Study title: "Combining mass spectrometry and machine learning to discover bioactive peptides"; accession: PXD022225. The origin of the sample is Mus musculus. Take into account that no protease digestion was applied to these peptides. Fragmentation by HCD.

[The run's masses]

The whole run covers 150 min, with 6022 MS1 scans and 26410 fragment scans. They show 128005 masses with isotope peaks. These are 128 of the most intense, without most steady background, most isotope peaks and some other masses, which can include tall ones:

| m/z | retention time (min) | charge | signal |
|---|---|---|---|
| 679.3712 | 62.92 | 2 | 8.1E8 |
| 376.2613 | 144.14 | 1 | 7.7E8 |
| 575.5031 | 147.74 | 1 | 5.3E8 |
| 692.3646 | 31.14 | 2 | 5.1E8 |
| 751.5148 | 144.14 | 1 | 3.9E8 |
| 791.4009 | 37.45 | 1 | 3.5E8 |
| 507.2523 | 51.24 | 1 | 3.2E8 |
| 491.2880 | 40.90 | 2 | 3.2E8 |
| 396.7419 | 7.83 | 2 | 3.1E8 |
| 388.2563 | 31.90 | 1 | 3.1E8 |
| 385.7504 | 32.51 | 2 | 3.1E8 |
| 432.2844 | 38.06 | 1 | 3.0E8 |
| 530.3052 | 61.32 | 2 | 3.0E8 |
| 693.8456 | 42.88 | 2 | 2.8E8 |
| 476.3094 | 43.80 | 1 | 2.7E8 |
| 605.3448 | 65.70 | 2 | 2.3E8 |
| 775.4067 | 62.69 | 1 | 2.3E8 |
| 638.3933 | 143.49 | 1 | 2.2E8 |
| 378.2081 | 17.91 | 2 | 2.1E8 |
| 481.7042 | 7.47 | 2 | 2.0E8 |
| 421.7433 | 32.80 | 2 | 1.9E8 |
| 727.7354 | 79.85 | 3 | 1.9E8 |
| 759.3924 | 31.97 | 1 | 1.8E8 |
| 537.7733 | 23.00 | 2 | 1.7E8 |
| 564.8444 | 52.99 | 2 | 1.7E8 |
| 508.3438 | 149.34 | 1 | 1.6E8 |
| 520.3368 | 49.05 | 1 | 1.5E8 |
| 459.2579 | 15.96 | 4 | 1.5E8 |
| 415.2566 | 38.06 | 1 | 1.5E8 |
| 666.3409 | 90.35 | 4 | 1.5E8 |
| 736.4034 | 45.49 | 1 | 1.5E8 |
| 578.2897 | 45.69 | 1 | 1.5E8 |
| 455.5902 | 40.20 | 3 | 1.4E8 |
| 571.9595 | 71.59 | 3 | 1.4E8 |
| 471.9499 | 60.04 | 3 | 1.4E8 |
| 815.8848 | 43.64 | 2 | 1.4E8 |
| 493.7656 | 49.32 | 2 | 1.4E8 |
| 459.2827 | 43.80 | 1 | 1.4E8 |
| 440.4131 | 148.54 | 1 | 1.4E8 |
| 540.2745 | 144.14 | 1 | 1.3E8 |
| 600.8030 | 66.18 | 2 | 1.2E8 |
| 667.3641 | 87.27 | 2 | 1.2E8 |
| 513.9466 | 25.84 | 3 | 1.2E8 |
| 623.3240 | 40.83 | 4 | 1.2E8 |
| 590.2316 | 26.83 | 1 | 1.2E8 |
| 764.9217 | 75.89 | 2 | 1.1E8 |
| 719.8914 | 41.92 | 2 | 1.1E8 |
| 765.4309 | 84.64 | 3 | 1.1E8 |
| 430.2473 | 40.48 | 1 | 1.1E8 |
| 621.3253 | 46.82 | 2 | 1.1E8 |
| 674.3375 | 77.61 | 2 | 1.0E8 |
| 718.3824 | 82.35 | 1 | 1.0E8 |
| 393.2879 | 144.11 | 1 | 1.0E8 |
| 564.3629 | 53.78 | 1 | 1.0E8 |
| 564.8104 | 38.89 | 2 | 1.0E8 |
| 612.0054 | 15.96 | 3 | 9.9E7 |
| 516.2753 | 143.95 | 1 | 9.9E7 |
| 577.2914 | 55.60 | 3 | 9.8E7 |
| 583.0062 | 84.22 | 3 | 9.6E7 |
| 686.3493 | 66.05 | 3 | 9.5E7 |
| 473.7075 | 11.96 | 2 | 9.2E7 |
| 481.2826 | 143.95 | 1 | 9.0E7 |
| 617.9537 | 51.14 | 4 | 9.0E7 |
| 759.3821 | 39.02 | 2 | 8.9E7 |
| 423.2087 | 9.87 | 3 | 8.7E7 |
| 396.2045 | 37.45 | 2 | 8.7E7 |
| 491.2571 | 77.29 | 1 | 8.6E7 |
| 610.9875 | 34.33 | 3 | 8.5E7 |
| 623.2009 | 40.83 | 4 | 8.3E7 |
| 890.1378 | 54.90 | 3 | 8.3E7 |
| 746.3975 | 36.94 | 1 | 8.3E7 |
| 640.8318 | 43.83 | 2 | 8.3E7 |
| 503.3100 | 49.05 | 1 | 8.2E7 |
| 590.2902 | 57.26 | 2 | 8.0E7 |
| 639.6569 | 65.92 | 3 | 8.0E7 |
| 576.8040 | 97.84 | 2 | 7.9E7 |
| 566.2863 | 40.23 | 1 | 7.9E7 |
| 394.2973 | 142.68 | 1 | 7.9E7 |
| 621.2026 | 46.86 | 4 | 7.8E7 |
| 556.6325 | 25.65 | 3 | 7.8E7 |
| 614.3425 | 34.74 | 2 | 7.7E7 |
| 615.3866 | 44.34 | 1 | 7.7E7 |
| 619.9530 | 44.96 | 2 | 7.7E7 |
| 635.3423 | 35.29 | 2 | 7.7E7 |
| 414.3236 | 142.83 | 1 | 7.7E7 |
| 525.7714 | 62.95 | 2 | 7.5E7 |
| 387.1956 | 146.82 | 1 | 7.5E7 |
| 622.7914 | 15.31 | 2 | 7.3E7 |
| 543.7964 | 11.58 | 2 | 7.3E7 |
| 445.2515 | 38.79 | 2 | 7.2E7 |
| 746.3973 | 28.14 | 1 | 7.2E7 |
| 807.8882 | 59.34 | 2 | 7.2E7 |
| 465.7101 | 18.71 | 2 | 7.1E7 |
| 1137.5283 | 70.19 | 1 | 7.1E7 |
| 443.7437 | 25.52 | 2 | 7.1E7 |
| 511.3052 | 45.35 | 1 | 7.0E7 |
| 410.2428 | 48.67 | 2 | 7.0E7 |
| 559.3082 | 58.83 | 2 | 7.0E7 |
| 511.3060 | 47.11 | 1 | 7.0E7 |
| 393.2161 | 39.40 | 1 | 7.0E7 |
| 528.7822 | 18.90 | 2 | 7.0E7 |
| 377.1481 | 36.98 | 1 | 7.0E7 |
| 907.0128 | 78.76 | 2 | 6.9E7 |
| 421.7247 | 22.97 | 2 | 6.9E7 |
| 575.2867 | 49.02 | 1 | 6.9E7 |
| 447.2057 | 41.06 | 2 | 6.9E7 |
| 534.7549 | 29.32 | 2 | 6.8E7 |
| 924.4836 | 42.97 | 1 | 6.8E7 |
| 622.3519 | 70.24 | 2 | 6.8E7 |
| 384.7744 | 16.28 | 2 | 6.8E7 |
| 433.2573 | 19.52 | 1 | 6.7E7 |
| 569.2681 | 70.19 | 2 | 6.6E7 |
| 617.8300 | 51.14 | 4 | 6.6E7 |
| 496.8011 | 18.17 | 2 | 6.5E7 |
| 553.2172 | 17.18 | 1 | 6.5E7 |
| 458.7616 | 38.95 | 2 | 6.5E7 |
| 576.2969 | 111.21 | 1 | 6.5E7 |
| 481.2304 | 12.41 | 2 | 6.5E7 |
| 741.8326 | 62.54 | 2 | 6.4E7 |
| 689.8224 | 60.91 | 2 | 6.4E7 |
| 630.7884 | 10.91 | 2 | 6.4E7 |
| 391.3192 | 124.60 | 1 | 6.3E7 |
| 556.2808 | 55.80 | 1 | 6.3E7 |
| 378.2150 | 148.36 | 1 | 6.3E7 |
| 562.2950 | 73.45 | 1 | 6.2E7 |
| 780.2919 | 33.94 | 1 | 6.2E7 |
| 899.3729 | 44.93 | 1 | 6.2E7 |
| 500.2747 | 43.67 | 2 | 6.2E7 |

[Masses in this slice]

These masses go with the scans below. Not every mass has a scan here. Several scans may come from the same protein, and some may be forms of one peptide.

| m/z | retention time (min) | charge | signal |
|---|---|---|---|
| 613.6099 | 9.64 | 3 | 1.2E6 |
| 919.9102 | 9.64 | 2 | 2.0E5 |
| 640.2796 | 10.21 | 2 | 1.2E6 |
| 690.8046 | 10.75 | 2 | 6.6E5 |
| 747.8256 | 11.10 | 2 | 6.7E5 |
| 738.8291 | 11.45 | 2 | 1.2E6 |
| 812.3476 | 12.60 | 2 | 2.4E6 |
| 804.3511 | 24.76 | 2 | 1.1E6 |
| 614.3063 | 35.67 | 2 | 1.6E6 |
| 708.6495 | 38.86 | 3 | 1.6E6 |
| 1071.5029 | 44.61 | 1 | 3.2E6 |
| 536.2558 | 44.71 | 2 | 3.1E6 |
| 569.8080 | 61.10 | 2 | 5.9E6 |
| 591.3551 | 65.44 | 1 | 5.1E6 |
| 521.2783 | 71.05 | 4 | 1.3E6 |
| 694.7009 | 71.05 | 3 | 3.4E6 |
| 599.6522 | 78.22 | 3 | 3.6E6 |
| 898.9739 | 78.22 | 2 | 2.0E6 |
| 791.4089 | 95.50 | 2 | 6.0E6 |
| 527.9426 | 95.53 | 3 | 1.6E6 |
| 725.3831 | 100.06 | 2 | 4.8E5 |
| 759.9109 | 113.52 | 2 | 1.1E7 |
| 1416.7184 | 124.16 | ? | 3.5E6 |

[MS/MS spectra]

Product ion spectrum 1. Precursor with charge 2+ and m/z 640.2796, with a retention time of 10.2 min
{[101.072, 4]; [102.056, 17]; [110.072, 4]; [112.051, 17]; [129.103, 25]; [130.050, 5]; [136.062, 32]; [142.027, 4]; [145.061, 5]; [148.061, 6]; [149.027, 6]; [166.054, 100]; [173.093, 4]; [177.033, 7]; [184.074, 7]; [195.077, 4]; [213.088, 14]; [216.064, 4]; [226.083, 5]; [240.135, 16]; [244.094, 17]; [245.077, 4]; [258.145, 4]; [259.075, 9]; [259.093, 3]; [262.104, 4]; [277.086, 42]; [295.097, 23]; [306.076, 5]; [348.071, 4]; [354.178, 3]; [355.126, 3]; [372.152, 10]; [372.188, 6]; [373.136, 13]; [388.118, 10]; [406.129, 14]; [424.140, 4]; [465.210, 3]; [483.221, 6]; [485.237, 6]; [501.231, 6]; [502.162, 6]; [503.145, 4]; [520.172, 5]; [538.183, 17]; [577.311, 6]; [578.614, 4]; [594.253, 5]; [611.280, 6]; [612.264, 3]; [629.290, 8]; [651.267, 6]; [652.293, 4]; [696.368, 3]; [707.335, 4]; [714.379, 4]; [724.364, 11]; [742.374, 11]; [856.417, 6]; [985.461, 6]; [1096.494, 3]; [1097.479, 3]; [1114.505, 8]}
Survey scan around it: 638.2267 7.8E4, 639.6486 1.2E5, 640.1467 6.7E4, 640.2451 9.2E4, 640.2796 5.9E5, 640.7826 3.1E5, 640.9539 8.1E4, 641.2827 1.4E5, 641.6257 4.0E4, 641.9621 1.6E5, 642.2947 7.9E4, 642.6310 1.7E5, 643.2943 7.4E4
Identified fragments:
ion	m/z
imm(Q)	101.072
a1	102.056
y1	166.054
int NE-H2O	226.083
b2-H2O	240.135
int NE	244.094
b2	258.145
int EE	259.093
y2-H2O	277.086
y2	295.097
b3-H2O	354.178
int NEE-H2O	355.126
int NEQ	372.152
b3	372.188
int NEE	373.136
y3-H2O	406.129
y3	424.140
b4-H2O	483.221
int NEQI	485.237
b4	501.231
y4-H2O	520.172
y4	538.183
b5-H2O	611.280
b5-NH3	612.264
b5	629.290
y5	651.267
a6	714.379
b6-H2O	724.364
b6	742.374
b7	856.417
b8	985.461
b9-H2O	1096.494
b9-NH3	1097.479
b9	1114.505
Putative peptide: EKNEQINEEM[Oxidation]
Certainty: high
From: Secretogranin-2 (Scg2, Q03517)

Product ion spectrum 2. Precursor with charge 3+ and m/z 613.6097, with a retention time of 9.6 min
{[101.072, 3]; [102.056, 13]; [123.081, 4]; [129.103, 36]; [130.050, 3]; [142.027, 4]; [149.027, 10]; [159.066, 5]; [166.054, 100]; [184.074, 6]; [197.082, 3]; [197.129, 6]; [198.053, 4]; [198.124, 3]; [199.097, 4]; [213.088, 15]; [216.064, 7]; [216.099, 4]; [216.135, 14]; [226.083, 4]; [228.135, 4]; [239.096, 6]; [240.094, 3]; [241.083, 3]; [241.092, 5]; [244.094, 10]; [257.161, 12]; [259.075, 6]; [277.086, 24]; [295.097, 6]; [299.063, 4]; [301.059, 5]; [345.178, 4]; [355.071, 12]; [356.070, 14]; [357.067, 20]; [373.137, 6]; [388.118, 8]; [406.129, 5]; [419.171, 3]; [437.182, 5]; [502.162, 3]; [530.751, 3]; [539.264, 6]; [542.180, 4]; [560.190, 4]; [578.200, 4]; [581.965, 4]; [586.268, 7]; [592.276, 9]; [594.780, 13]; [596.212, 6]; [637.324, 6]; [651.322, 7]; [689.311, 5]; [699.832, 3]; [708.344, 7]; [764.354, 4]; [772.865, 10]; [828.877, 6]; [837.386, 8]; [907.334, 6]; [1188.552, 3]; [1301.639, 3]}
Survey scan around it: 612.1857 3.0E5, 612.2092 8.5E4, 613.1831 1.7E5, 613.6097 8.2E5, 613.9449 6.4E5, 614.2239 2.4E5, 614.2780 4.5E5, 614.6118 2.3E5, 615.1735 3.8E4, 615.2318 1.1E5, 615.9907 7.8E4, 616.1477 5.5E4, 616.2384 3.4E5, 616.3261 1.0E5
Relative to scan 1, the neutral mass is about 559.26 Da heavier. Recurring here: scan 1's y1 and y2. Moved by the same mass: that scan's b5 to 1188.552 (b10 here), b6 to 1301.639 (b11 here).
Identified fragments:
ion	m/z
imm(Q)	101.072
imm(E)	102.056
y1	166.054
b2-H2O	198.124
int NT	216.099
b2	216.135
int EN-H2O	226.083
int IN	228.135
int EN	244.094
y2-H2O	277.086
y2	295.097
b3	345.178
int NEE	373.137
y3-H2O	406.129
b9++	530.751
b10-NH3++	586.268
precursor-CH4SO+++	592.276
b10++	594.780
b11++	651.322
b6	689.311
b12-NH3++	699.832
b12++	708.344
b13-NH3++	764.354
b13++	772.865
b14-NH3++	828.877
b14++	837.386
b10	1188.552
b11	1301.639
Putative peptide: SKENTEKNEQINEEM[Oxidation]
Certainty: high
From: Secretogranin-2 (Scg2, Q03517)

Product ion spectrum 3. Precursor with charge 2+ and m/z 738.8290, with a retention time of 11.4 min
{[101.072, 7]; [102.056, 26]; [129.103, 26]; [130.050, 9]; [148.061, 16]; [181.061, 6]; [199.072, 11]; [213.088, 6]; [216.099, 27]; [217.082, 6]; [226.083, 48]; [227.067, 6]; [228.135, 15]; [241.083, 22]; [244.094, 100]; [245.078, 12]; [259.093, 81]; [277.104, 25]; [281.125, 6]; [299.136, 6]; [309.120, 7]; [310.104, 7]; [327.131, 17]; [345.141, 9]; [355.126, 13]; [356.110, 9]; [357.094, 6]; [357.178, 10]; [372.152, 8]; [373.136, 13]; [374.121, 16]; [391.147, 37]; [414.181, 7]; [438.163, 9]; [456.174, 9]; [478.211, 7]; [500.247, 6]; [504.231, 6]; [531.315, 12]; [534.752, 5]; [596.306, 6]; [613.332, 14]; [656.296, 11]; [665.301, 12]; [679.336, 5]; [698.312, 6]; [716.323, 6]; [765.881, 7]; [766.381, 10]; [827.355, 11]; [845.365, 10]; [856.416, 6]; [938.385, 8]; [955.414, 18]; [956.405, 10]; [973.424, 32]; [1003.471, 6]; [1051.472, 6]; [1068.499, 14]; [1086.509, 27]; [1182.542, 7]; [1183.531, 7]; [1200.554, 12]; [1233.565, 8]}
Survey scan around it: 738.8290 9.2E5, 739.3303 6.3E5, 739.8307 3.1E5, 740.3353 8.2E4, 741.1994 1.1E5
Identified fragments:
ion	m/z
imm(Q)	101.072
a1	102.056
y1-H2O	130.050
y1	148.061
a2	216.099
b2-H2O	226.083
b2-NH3	227.067
int IN	228.135
b2	244.094
y2-H2O	259.093
y2	277.104
b3-H2O	327.131
b3	345.141
int INE	357.178
int NEQ	372.152
y3-H2O	373.136
y3-NH3	374.121
y3	391.147
b7-H2O++	414.181
b4-H2O	456.174
b8-H2O++	478.211
int KNEQ	500.247
y4	504.231
b9-H2O++	534.752
b11-H2O++	656.296
b11++	665.301
b6-H2O	698.312
b6	716.323
b7-H2O	827.355
b7	845.365
b8-H2O	955.414
b8-NH3	956.405
b8	973.424
y8	1003.471
b9-H2O	1068.499
b9	1086.509
b10-H2O	1182.542
b10-NH3	1183.531
b10	1200.554
y10	1233.565
Putative peptide: ENTEKNEQINEE
Certainty: high
From: Secretogranin-2 (Scg2, Q03517)

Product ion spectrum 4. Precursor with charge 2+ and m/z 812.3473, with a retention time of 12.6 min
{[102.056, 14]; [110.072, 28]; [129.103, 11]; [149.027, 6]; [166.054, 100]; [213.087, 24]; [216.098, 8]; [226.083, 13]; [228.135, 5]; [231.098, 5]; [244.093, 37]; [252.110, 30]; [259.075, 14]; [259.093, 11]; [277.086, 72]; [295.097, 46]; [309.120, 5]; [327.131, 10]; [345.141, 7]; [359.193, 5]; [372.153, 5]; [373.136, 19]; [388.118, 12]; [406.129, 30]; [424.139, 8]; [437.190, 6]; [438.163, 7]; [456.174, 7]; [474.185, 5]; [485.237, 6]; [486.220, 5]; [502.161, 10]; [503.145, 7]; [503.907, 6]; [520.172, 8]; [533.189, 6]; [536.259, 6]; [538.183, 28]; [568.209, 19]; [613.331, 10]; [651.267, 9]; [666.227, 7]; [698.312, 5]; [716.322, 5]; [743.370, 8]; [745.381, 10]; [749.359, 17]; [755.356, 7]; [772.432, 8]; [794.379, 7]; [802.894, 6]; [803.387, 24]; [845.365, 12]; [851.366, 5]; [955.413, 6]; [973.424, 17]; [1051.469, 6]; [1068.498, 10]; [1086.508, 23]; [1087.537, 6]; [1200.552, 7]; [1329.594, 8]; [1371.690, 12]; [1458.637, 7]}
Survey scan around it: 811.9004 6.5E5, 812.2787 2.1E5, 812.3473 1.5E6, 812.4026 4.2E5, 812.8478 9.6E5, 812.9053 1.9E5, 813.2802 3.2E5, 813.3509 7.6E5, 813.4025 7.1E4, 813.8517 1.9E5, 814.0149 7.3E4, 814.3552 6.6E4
Against scan 2, the neutral mass is about 215.13 Da lighter. Shared peaks include scan 2's y1 and y2. Shifted by that mass: that scan's b6 to 474.185 (b4 here), b10 to 973.424 (b8 here), b11 to 1086.508 (b9 here).
Identified fragments:
ion	m/z
a1	102.056
y1	166.054
a2	216.098
b2-H2O	226.083
int IN	228.135
y2-CH4SO	231.098
b2	244.093
int EE	259.093
y2-H2O	277.086
y2	295.097
b3-H2O	327.131
b3	345.141
int NEQ	372.153
int NEE	373.136
y3-H2O	406.129
y3	424.139
b4-H2O	456.174
b4	474.185
int NEQI	485.237
int INEE	486.220
y4-H2O	520.172
y4	538.183
y5	651.267
b6-H2O	698.312
b6	716.322
b7	845.365
b8-H2O	955.413
b8	973.424
b9-H2O	1068.498
b9	1086.508
b10	1200.552
b11	1329.594
b12	1458.637
Putative peptide: ENTEKNEQINEEM[Oxidation]
Certainty: high
From: Secretogranin-2 (Scg2, Q03517)
Further peaks fit a co-eluting peptide: HNGQVAEDAVSRPKD, charge 2, m/z 811.90; its peaks: b2 252.110, y3 359.193, b4 437.190, b5 536.259, y7 772.432, b8 851.366, y10 1087.537, y13 1371.690

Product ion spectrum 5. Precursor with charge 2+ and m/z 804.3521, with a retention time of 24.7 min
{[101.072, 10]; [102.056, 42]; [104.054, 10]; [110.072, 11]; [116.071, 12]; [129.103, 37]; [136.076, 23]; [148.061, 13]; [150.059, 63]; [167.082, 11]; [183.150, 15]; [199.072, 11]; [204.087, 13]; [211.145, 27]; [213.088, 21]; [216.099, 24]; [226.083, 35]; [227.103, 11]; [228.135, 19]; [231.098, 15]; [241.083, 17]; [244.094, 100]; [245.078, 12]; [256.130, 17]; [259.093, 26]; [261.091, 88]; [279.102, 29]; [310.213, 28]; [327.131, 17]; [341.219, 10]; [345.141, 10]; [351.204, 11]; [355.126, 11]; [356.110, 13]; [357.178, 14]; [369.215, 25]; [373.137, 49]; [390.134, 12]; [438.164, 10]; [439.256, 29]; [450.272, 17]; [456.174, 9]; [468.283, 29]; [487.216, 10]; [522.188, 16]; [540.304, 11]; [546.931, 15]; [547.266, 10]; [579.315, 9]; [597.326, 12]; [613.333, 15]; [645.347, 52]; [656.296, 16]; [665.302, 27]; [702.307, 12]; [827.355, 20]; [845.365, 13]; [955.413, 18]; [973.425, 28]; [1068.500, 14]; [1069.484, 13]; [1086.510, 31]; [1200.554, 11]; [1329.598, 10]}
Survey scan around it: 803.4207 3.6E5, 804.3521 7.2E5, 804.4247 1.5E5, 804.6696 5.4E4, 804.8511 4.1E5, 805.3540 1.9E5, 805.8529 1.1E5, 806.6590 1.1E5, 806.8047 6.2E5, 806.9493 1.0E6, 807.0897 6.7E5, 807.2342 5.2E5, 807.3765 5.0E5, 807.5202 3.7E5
Compared with scan 4, the neutral mass is about 15.99 Da lighter. Recurring here: scan 4's b2, b3, b7, b8, b9, b10 and b11. Shifted by that mass: that scan's y1 to 150.059, y2 to 279.102, y4 to 522.188.
Identified fragments:
ion	m/z
imm(Q)	101.072
a1	102.056
imm(M)	104.054
y1	150.059
int TE-H2O	213.088
a2	216.099
b2-H2O	226.083
int IN	228.135
int TE	231.098
int EE-H2O	241.083
b2	244.094
int EE	259.093
y2-H2O	261.091
y2	279.102
b3-H2O	327.131
b3	345.141
int NEE-H2O	355.126
int INE	357.178
int NEE	373.137
y3-H2O	390.134
b4-H2O	456.174
b8++	487.216
y4	522.188
b11-H2O++	656.296
b11++	665.302
b7-H2O	827.355
b7	845.365
b8-H2O	955.413
b8	973.425
b9-H2O	1068.500
b9-NH3	1069.484
b9	1086.510
b10	1200.554
b11	1329.598
Putative peptide: ENTEKNEQINEEM
Certainty: high
From: Secretogranin-2 (Scg2, Q03517)

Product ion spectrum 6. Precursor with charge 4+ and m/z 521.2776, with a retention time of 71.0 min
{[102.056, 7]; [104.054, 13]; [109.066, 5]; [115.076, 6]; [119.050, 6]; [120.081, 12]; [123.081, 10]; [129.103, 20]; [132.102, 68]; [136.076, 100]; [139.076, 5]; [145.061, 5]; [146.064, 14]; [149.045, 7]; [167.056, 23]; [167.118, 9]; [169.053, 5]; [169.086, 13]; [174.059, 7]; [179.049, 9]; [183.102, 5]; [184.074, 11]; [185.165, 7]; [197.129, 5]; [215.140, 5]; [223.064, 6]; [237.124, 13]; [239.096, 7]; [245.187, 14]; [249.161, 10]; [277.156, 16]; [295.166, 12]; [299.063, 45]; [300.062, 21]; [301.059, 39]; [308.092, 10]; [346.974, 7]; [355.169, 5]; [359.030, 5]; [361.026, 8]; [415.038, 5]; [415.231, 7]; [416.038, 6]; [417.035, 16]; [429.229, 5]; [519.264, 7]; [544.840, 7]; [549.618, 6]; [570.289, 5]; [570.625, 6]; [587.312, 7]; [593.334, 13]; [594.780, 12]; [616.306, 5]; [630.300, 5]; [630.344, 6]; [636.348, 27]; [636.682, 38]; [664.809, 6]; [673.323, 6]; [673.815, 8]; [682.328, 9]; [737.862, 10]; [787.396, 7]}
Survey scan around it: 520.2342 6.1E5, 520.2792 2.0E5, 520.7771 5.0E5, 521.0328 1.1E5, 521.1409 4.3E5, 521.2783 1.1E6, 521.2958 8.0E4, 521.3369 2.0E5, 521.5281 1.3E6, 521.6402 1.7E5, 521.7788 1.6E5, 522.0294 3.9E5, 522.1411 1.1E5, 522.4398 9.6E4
Identified fragments:
ion	m/z
imm(E)	102.056
y1	132.102
imm(Y)	136.076
y2-H2O	277.156
y2	295.166
b3-H2O	355.169
b7++	429.229
b10++	594.780
b5	616.306
b11++	630.300
b12-H2O++	664.809
b12++	673.815
b13++	737.862
b14++	787.396
Putative peptide: RESKDQLSEDASKVITYL
Certainty: high
From: Secretogranin-2 (Scg2, Q03517)

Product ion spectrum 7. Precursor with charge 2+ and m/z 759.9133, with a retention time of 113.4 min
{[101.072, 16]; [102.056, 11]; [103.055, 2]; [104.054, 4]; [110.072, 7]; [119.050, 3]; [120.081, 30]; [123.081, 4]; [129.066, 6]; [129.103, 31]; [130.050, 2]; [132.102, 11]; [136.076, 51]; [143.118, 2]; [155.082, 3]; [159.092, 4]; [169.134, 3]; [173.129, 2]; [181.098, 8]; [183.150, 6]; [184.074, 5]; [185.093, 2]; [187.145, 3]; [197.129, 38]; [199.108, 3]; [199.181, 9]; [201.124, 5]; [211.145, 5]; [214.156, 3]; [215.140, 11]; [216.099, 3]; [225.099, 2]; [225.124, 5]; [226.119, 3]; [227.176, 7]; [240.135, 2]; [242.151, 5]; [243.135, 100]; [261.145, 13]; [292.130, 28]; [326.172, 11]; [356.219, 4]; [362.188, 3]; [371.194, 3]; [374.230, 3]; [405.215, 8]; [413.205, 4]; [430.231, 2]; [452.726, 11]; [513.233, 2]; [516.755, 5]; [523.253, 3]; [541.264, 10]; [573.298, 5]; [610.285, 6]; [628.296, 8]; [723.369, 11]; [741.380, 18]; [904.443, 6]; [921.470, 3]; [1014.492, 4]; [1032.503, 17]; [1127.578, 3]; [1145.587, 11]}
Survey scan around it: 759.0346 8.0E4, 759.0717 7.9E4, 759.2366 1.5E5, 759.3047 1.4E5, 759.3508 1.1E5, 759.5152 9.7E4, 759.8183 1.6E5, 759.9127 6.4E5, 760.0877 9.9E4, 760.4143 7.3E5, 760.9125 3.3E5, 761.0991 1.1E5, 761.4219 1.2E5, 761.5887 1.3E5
Identified fragments:
ion	m/z
imm(Q)	101.072
imm(E)	102.056
y1	132.102
imm(Y)	136.076
int SI-CO	173.129
a2	183.150
int LI-CO	199.181
int SI	201.124
b2	211.145
int QL-CO	214.156
int SQ	216.099
int LI	227.176
int QL	242.151
y2-H2O	243.135
y2	261.145
int YQ	292.130
b3	326.172
y3-H2O	356.219
y3	374.230
int IYQ	405.215
b4	413.205
b5-H2O	523.253
b5	541.264
b6-H2O	610.285
b6	628.296
b7-H2O	723.369
b7	741.380
b8	904.443
b9-H2O	1014.492
b9	1032.503
b10-H2O	1127.578
b10	1145.587
Putative peptide: PLDSQSIYQLIEI
Certainty: high
From: Secretogranin-2 (Scg2, Q03517)

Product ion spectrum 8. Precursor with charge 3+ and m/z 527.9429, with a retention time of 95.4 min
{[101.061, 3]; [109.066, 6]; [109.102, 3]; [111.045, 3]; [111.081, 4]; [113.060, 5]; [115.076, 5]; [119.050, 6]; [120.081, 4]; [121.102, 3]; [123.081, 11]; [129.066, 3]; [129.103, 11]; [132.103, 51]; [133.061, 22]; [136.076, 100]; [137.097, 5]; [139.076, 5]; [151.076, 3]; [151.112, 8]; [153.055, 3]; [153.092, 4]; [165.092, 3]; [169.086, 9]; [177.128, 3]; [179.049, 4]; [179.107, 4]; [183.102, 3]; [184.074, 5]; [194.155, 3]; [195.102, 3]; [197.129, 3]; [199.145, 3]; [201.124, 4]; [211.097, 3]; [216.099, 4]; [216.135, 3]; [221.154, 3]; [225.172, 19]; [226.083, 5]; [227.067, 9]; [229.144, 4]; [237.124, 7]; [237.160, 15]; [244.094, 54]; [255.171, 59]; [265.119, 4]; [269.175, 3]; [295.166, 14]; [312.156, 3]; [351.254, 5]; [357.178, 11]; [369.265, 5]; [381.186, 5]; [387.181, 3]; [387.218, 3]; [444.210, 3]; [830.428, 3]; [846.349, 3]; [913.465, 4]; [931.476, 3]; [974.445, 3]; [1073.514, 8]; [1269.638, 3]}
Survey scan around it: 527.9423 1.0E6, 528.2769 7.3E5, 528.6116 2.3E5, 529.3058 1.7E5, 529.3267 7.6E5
Identified fragments:
ion	m/z
y1	132.103
imm(Y)	136.076
int LS	201.124
a2	216.099
int SK	216.135
b2-H2O	226.083
b2-NH3	227.067
int TY-CO	237.124
b2	244.094
int TY	265.119
y2	295.166
b3	357.178
b4	444.210
b8	846.349
b9	974.445
b10	1073.514
b12-H2O	1269.638
Putative peptide: DQLSEDASKVITYL
Certainty: high
From: Secretogranin-2 (Scg2, Q03517)

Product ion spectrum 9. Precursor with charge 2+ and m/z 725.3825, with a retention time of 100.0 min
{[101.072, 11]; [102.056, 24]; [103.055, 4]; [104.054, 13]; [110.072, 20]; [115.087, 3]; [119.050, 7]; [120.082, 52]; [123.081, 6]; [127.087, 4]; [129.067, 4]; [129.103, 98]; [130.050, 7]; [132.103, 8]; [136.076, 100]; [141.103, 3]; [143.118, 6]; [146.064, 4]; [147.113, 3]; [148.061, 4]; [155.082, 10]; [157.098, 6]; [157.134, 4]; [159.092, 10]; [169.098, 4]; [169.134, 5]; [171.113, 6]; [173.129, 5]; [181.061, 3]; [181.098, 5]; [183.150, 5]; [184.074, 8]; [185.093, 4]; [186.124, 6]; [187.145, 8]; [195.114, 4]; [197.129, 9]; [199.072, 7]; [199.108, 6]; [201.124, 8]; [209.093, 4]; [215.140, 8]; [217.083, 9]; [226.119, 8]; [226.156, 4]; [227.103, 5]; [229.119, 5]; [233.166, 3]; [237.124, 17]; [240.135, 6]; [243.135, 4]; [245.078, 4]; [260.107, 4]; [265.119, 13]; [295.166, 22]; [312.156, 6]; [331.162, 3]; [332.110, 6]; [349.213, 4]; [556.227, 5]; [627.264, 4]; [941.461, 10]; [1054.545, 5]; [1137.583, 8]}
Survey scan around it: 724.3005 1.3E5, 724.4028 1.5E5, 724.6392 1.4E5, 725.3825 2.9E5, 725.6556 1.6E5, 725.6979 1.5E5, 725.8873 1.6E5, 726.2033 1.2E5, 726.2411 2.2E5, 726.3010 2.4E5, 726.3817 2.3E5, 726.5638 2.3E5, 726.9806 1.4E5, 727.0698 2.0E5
Against scan 8, the neutral mass is about 132.06 Da lighter. Shared peaks include that scan's y1 and y2. Moved by the same mass: scan 8's b4 to 312.156 (b3 here), b10 to 941.461 (b9 here).
Identified fragments:
ion	m/z
imm(Q)	101.072
imm(E)	102.056
y1	132.103
imm(Y)	136.076
a2	197.129
y2	295.166
b3	312.156
int SED	332.110
b5	556.227
b6	627.264
b9	941.461
b10	1054.545
b11-H2O	1137.583
Putative peptide: [Gln->pyro-Glu]-QLSEDASKVITYL
Certainty: high
From: Secretogranin-2 (Scg2, Q03517)

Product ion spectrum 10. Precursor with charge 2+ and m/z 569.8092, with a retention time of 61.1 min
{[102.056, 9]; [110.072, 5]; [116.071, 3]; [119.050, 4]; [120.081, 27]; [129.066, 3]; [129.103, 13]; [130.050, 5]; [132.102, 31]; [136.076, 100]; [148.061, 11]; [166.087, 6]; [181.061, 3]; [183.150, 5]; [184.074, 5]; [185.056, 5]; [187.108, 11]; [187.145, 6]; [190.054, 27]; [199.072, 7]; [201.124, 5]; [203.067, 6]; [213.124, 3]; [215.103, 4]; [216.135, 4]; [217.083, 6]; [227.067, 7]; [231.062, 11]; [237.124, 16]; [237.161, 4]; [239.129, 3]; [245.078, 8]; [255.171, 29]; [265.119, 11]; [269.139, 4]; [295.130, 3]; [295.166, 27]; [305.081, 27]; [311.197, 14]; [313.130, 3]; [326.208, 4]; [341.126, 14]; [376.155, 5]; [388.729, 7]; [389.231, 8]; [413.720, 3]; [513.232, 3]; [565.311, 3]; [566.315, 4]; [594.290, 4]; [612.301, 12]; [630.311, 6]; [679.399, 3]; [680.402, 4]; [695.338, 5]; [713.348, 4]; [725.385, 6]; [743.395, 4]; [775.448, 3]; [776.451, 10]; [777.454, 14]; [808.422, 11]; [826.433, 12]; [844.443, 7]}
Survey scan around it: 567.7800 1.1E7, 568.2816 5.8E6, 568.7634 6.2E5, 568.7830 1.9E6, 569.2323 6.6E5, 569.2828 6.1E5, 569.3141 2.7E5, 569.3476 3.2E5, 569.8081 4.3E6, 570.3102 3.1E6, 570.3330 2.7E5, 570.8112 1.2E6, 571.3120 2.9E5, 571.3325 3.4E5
Relative to scan 8, the neutral mass is about 443.20 Da lighter. Recurring here: that scan's y1 and y2. Shifted by that mass: scan 8's b10 to 630.311 (b6 here).
Identified fragments:
ion	m/z
a1	102.056
y1	132.102
imm(Y)	136.076
a2	217.083
b2-H2O	227.067
b2	245.078
y2	295.166
b8-H2O++	413.720
b5-H2O	513.232
b6-H2O	612.301
b6	630.311
b7-H2O	725.385
b7	743.395
b8-H2O	826.433
b8	844.443
Putative peptide: EDASKVITYL
Certainty: high
From: Secretogranin-2 (Scg2, Q03517)

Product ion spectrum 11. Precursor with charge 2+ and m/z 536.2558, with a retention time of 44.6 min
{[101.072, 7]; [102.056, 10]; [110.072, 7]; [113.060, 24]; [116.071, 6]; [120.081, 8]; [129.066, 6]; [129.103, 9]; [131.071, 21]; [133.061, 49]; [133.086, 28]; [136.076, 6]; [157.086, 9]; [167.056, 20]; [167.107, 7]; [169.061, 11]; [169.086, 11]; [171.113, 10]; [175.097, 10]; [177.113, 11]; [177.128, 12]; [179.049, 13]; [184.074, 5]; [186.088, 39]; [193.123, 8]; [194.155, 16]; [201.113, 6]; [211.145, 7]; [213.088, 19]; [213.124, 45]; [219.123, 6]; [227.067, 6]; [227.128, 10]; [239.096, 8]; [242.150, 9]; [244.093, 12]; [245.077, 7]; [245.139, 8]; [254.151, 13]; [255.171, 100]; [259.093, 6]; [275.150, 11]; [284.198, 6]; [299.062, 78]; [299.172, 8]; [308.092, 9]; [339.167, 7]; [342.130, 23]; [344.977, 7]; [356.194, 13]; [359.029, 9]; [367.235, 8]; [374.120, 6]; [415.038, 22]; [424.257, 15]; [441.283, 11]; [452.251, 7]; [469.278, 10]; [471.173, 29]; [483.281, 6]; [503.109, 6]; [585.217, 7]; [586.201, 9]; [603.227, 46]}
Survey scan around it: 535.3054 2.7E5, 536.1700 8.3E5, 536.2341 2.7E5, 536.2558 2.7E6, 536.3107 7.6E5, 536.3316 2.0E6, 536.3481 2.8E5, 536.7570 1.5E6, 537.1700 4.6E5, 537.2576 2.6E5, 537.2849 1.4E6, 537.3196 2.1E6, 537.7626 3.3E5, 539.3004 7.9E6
Identified fragments:
ion	m/z
imm(Q)	101.072
imm(E)	102.056
y1	133.061
b2-NH3	169.061
b2	186.088
y2-H2O	244.093
y2-NH3	245.077
int LGL	284.198
b3	299.172
b4-NH3	339.167
int PDE	342.130
b4	356.194
y3-NH3	374.120
a5	441.283
b5-NH3	452.251
b5	469.278
int PDEE	471.173
y5-H2O	585.217
y5-NH3	586.201
y5	603.227
Putative peptide: GQLGLPDEEN
Certainty: high
From: Secretogranin-2 (Scg2, Q03517)

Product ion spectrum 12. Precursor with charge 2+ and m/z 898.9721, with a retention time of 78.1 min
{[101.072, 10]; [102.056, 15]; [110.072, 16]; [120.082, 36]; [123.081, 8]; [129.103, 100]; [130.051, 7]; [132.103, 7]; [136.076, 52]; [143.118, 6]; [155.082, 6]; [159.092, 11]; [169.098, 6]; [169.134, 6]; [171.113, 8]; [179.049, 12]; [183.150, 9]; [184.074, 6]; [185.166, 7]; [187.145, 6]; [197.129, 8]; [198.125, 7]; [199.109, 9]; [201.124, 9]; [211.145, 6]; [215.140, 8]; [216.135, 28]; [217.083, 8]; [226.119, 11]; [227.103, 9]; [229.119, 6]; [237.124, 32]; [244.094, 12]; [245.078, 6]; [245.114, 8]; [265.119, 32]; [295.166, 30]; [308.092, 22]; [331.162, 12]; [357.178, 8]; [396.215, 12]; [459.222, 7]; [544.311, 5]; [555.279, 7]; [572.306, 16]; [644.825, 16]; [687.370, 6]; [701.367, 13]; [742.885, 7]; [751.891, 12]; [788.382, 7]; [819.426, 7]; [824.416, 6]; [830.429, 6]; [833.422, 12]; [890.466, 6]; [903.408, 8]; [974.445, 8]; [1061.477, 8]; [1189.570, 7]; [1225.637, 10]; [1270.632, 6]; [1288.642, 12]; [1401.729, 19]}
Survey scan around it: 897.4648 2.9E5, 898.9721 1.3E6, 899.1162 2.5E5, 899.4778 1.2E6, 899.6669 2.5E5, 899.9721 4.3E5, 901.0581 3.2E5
Compared with scan 8, the neutral mass is about 215.12 Da heavier. The peaks in common include scan 8's y1 and y2. Shifted by that mass: scan 8's b2 to 459.222 (b4 here), b3 to 572.306 (b5 here), b8 to 1061.477 (b10 here), b9 to 1189.570 (b11 here), b10 to 1288.642 (b12 here).
Identified fragments:
ion	m/z
imm(Q)	101.072
imm(E)	102.056
y1	132.103
imm(Y)	136.076
int IT-CO	187.145
int IT-H2O	197.129
b2-H2O	198.125
b2-NH3	199.109
int LS	201.124
int IT	215.140
b2	216.135
int SE	217.083
int TY-CO	237.124
int DQ	244.094
int ED	245.078
int TY	265.119
y2	295.166
b3	331.162
int DQL	357.178
y3	396.215
b4	459.222
a5	544.311
b5-NH3	555.279
b5	572.306
b12++	644.825
b13++	701.367
b14-H2O++	742.885
b14++	751.891
b7	788.382
b15-H2O++	824.416
b15++	833.422
precursor-NH3++	890.466
b8	903.408
b9	974.445
b10	1061.477
b11	1189.570
y11	1225.637
b12-H2O	1270.632
b12	1288.642
b13	1401.729
Putative peptide: SKDQLSEDASKVITYL
Certainty: high
From: Secretogranin-2 (Scg2, Q03517)

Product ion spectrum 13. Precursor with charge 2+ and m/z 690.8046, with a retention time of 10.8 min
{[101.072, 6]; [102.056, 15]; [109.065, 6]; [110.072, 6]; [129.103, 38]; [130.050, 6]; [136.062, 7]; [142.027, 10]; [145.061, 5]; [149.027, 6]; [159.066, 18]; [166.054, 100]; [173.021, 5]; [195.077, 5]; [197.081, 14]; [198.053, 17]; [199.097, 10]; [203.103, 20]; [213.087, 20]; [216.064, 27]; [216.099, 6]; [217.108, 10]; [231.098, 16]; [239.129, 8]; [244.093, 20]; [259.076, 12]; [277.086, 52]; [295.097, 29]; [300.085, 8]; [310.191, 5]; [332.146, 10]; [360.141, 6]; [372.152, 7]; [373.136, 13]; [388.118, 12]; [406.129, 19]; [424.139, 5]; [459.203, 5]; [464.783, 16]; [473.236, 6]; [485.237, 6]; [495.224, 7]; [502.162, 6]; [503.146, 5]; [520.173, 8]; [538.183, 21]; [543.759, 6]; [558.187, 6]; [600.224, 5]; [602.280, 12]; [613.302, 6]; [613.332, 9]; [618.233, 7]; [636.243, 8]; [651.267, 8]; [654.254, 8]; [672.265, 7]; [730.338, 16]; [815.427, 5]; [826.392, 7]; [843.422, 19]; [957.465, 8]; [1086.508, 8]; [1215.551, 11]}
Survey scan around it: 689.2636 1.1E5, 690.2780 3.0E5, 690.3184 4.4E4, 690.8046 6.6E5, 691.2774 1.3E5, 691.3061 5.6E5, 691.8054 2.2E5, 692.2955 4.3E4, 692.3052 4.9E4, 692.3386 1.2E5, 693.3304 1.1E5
Against scan 1, this peptide measures about 101.05 Da heavier. Recurring here: that scan's y1, y2, y3, y4 and y5. Moved by the same mass: that scan's b3 to 473.236 (b4 here), b4 to 602.280 (b5 here), b5 to 730.338 (b6 here), b6 to 843.422 (b7 here), b7 to 957.465 (b8 here).
Identified fragments:
ion	m/z
imm(Q)	101.072
imm(E)	102.056
y1	166.054
a2	203.103
b2-H2O	213.087
int NE-CO	216.099
b2	231.098
int NE	244.093
y2-H2O	277.086
y2	295.097
y3-CH4SO	360.141
int NEQ	372.152
int NEE	373.136
y3-H2O	406.129
y3	424.139
b4	473.236
int NEQI	485.237
y4-H2O	520.173
y4	538.183
b9++	543.759
b5	602.280
y5	651.267
b6	730.338
a7	815.427
b7-NH3	826.392
b7	843.422
b8	957.465
b9	1086.508
b10	1215.551
Putative peptide: TEKNEQINEEM[Oxidation]
Certainty: high
From: Secretogranin-2 (Scg2, Q03517)

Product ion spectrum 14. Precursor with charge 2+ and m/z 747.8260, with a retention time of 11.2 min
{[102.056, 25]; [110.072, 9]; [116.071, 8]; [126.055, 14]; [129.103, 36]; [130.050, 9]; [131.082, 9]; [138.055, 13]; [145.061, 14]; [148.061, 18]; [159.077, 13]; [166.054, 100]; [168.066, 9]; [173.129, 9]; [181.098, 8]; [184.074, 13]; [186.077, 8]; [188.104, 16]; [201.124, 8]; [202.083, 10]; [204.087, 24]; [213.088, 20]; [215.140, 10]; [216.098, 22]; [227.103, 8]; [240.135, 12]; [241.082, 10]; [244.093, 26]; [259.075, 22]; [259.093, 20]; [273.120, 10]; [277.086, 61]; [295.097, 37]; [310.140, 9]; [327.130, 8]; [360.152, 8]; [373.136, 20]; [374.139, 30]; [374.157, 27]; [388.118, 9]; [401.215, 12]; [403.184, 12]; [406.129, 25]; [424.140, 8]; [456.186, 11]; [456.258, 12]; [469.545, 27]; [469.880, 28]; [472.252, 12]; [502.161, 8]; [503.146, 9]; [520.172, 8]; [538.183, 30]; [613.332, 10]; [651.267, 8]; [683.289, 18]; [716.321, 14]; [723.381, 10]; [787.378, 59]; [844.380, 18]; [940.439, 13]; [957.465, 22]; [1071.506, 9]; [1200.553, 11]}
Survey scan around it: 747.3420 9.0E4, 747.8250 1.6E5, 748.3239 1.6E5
Relative to scan 13, the neutral mass is about 114.04 Da heavier. The peaks in common include scan 13's y1, y2, y3, y4 and y5. Moved by the same mass: scan 13's b5 to 716.321 (b6 here), b6 to 844.380 (b7 here), b7 to 957.465 (b8 here), b8 to 1071.506 (b9 here), b9 to 1200.553 (b10 here).
Identified fragments:
ion	m/z
imm(E)	102.056
y1	166.054
a2	188.104
b2	216.098
y2-H2O	277.086
y2	295.097
b3-H2O	327.130
int NEE	373.136
y3-H2O	406.129
y3	424.140
y4-H2O	520.172
y4	538.183
y5	651.267
b6	716.321
b7	844.380
b8-NH3	940.439
b8	957.465
b9	1071.506
b10	1200.553
Putative peptide: NTEKNEQINEEM[Oxidation]
Certainty: high
From: Secretogranin-2 (Scg2, Q03517)

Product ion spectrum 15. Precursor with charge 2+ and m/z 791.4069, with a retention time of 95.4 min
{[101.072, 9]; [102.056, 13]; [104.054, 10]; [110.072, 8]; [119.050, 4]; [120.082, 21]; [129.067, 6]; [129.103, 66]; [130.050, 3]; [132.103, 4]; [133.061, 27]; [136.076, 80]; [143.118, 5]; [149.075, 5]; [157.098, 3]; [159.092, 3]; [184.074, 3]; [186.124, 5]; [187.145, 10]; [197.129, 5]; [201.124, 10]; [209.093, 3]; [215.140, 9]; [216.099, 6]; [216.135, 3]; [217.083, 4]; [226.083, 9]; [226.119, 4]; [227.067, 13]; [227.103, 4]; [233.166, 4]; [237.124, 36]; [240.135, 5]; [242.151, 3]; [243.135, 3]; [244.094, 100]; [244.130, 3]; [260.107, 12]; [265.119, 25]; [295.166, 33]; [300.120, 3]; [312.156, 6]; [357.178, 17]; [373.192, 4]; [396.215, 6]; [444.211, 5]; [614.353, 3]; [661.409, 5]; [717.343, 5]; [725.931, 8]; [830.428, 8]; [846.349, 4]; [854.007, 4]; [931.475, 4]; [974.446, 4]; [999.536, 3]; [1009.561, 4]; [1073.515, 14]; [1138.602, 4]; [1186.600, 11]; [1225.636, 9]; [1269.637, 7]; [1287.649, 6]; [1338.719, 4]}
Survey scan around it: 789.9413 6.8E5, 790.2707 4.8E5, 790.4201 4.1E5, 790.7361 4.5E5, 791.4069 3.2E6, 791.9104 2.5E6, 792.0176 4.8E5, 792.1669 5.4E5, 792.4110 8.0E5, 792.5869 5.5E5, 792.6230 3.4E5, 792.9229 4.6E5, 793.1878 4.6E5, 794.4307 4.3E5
Same neutral mass as scan 8, at another charge and at about the same time. Shared peaks include that scan's b2, b3, b4, b8, b9, b10, y1 and y2.
Identified fragments:
ion	m/z
imm(Q)	101.072
imm(E)	102.056
y1	132.103
imm(Y)	136.076
int IT-CO	187.145
int IT-H2O	197.129
int LS	201.124
int IT	215.140
a2	216.099
int SK	216.135
int SE	217.083
b2-H2O	226.083
b2-NH3	227.067
int TY-CO	237.124
int QL	242.151
b2	244.094
int TY	265.119
y2	295.166
b3	357.178
y3	396.215
b4	444.211
b13-NH3++	717.343
b8	846.349
b9	974.446
y9	1009.561
b10	1073.515
y10	1138.602
b11	1186.600
y11	1225.636
b12-H2O	1269.637
b12	1287.649
y12	1338.719
Putative peptide: DQLSEDASKVITYL
Certainty: high
From: Secretogranin-2 (Scg2, Q03517)

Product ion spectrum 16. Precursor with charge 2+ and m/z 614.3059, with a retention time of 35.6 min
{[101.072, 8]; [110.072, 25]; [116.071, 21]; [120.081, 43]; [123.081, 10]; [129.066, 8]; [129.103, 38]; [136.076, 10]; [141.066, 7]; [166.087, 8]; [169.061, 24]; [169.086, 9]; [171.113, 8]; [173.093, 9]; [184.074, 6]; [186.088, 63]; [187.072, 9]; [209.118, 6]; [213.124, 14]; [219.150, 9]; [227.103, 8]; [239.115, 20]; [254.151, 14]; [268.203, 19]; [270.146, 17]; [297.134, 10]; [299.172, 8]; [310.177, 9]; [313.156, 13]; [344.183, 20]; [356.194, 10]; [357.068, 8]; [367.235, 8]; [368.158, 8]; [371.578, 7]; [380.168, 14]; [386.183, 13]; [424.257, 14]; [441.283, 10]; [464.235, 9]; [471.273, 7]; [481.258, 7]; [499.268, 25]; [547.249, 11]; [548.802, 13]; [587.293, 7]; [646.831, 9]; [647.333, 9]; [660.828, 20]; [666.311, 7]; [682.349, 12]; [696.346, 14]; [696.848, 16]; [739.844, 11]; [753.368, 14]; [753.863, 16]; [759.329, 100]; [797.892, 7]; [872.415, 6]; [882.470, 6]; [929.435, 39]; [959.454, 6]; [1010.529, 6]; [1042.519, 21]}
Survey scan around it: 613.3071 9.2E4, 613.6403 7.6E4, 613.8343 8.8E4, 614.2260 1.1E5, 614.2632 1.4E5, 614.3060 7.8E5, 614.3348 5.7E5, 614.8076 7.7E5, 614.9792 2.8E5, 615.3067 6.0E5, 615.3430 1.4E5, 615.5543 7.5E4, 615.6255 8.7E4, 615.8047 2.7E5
Compared with scan 11, this peptide measures about 156.10 Da heavier. Recurring here: scan 11's b2, b3 and b4. Shifted by that mass: scan 11's y5 to 759.329 (y6 here).
Identified fragments:
ion	m/z
imm(Q)	101.072
b2-NH3	169.061
b2	186.088
b3	299.172
b4	356.194
y6++	380.168
y4	547.249
y6	759.329
y7	872.415
y8	929.435
y9	1042.519
Putative peptide: GQLGLPDEENR
Certainty: high
From: Secretogranin-2 (Scg2, Q03517)

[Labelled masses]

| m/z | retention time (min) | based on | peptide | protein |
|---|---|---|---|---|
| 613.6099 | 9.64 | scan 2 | SKENTEKNEQINEEM[Oxidation] | Scg2 |
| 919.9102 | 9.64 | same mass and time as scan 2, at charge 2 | SKENTEKNEQINEEM[Oxidation] | Scg2 |
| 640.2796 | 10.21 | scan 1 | EKNEQINEEM[Oxidation] | Scg2 |
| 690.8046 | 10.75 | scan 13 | TEKNEQINEEM[Oxidation] | Scg2 |
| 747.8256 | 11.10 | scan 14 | NTEKNEQINEEM[Oxidation] | Scg2 |
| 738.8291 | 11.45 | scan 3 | ENTEKNEQINEE | Scg2 |
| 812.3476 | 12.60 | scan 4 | ENTEKNEQINEEM[Oxidation] | Scg2 |
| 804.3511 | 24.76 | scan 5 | ENTEKNEQINEEM | Scg2 |
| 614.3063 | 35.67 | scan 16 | GQLGLPDEENR | Scg2 |
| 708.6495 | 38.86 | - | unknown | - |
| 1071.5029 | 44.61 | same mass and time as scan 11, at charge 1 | GQLGLPDEEN | Scg2 |
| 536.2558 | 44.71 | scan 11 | GQLGLPDEEN | Scg2 |
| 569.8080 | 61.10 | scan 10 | EDASKVITYL | Scg2 |
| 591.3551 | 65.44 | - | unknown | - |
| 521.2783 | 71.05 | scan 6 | RESKDQLSEDASKVITYL | Scg2 |
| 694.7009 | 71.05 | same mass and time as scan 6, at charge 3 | RESKDQLSEDASKVITYL | Scg2 |
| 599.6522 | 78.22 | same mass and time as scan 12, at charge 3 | SKDQLSEDASKVITYL | Scg2 |
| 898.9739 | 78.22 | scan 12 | SKDQLSEDASKVITYL | Scg2 |
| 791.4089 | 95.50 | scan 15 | DQLSEDASKVITYL | Scg2 |
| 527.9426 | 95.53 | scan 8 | DQLSEDASKVITYL | Scg2 |
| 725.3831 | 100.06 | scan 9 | [Gln->pyro-Glu]-QLSEDASKVITYL | Scg2 |
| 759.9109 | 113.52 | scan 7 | PLDSQSIYQLIEI | Scg2 |
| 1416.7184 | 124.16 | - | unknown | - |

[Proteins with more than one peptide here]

- Scans 1, 2, 3, 4, 5, 6, 7, 8, 9, 10, 11, 12, 13, 14, 15 and 16: 14 peptides of Secretogranin-2 (Scg2, Q03517). These scans cover residues 270-284, 288-316 and 344-356 of its 617 residues.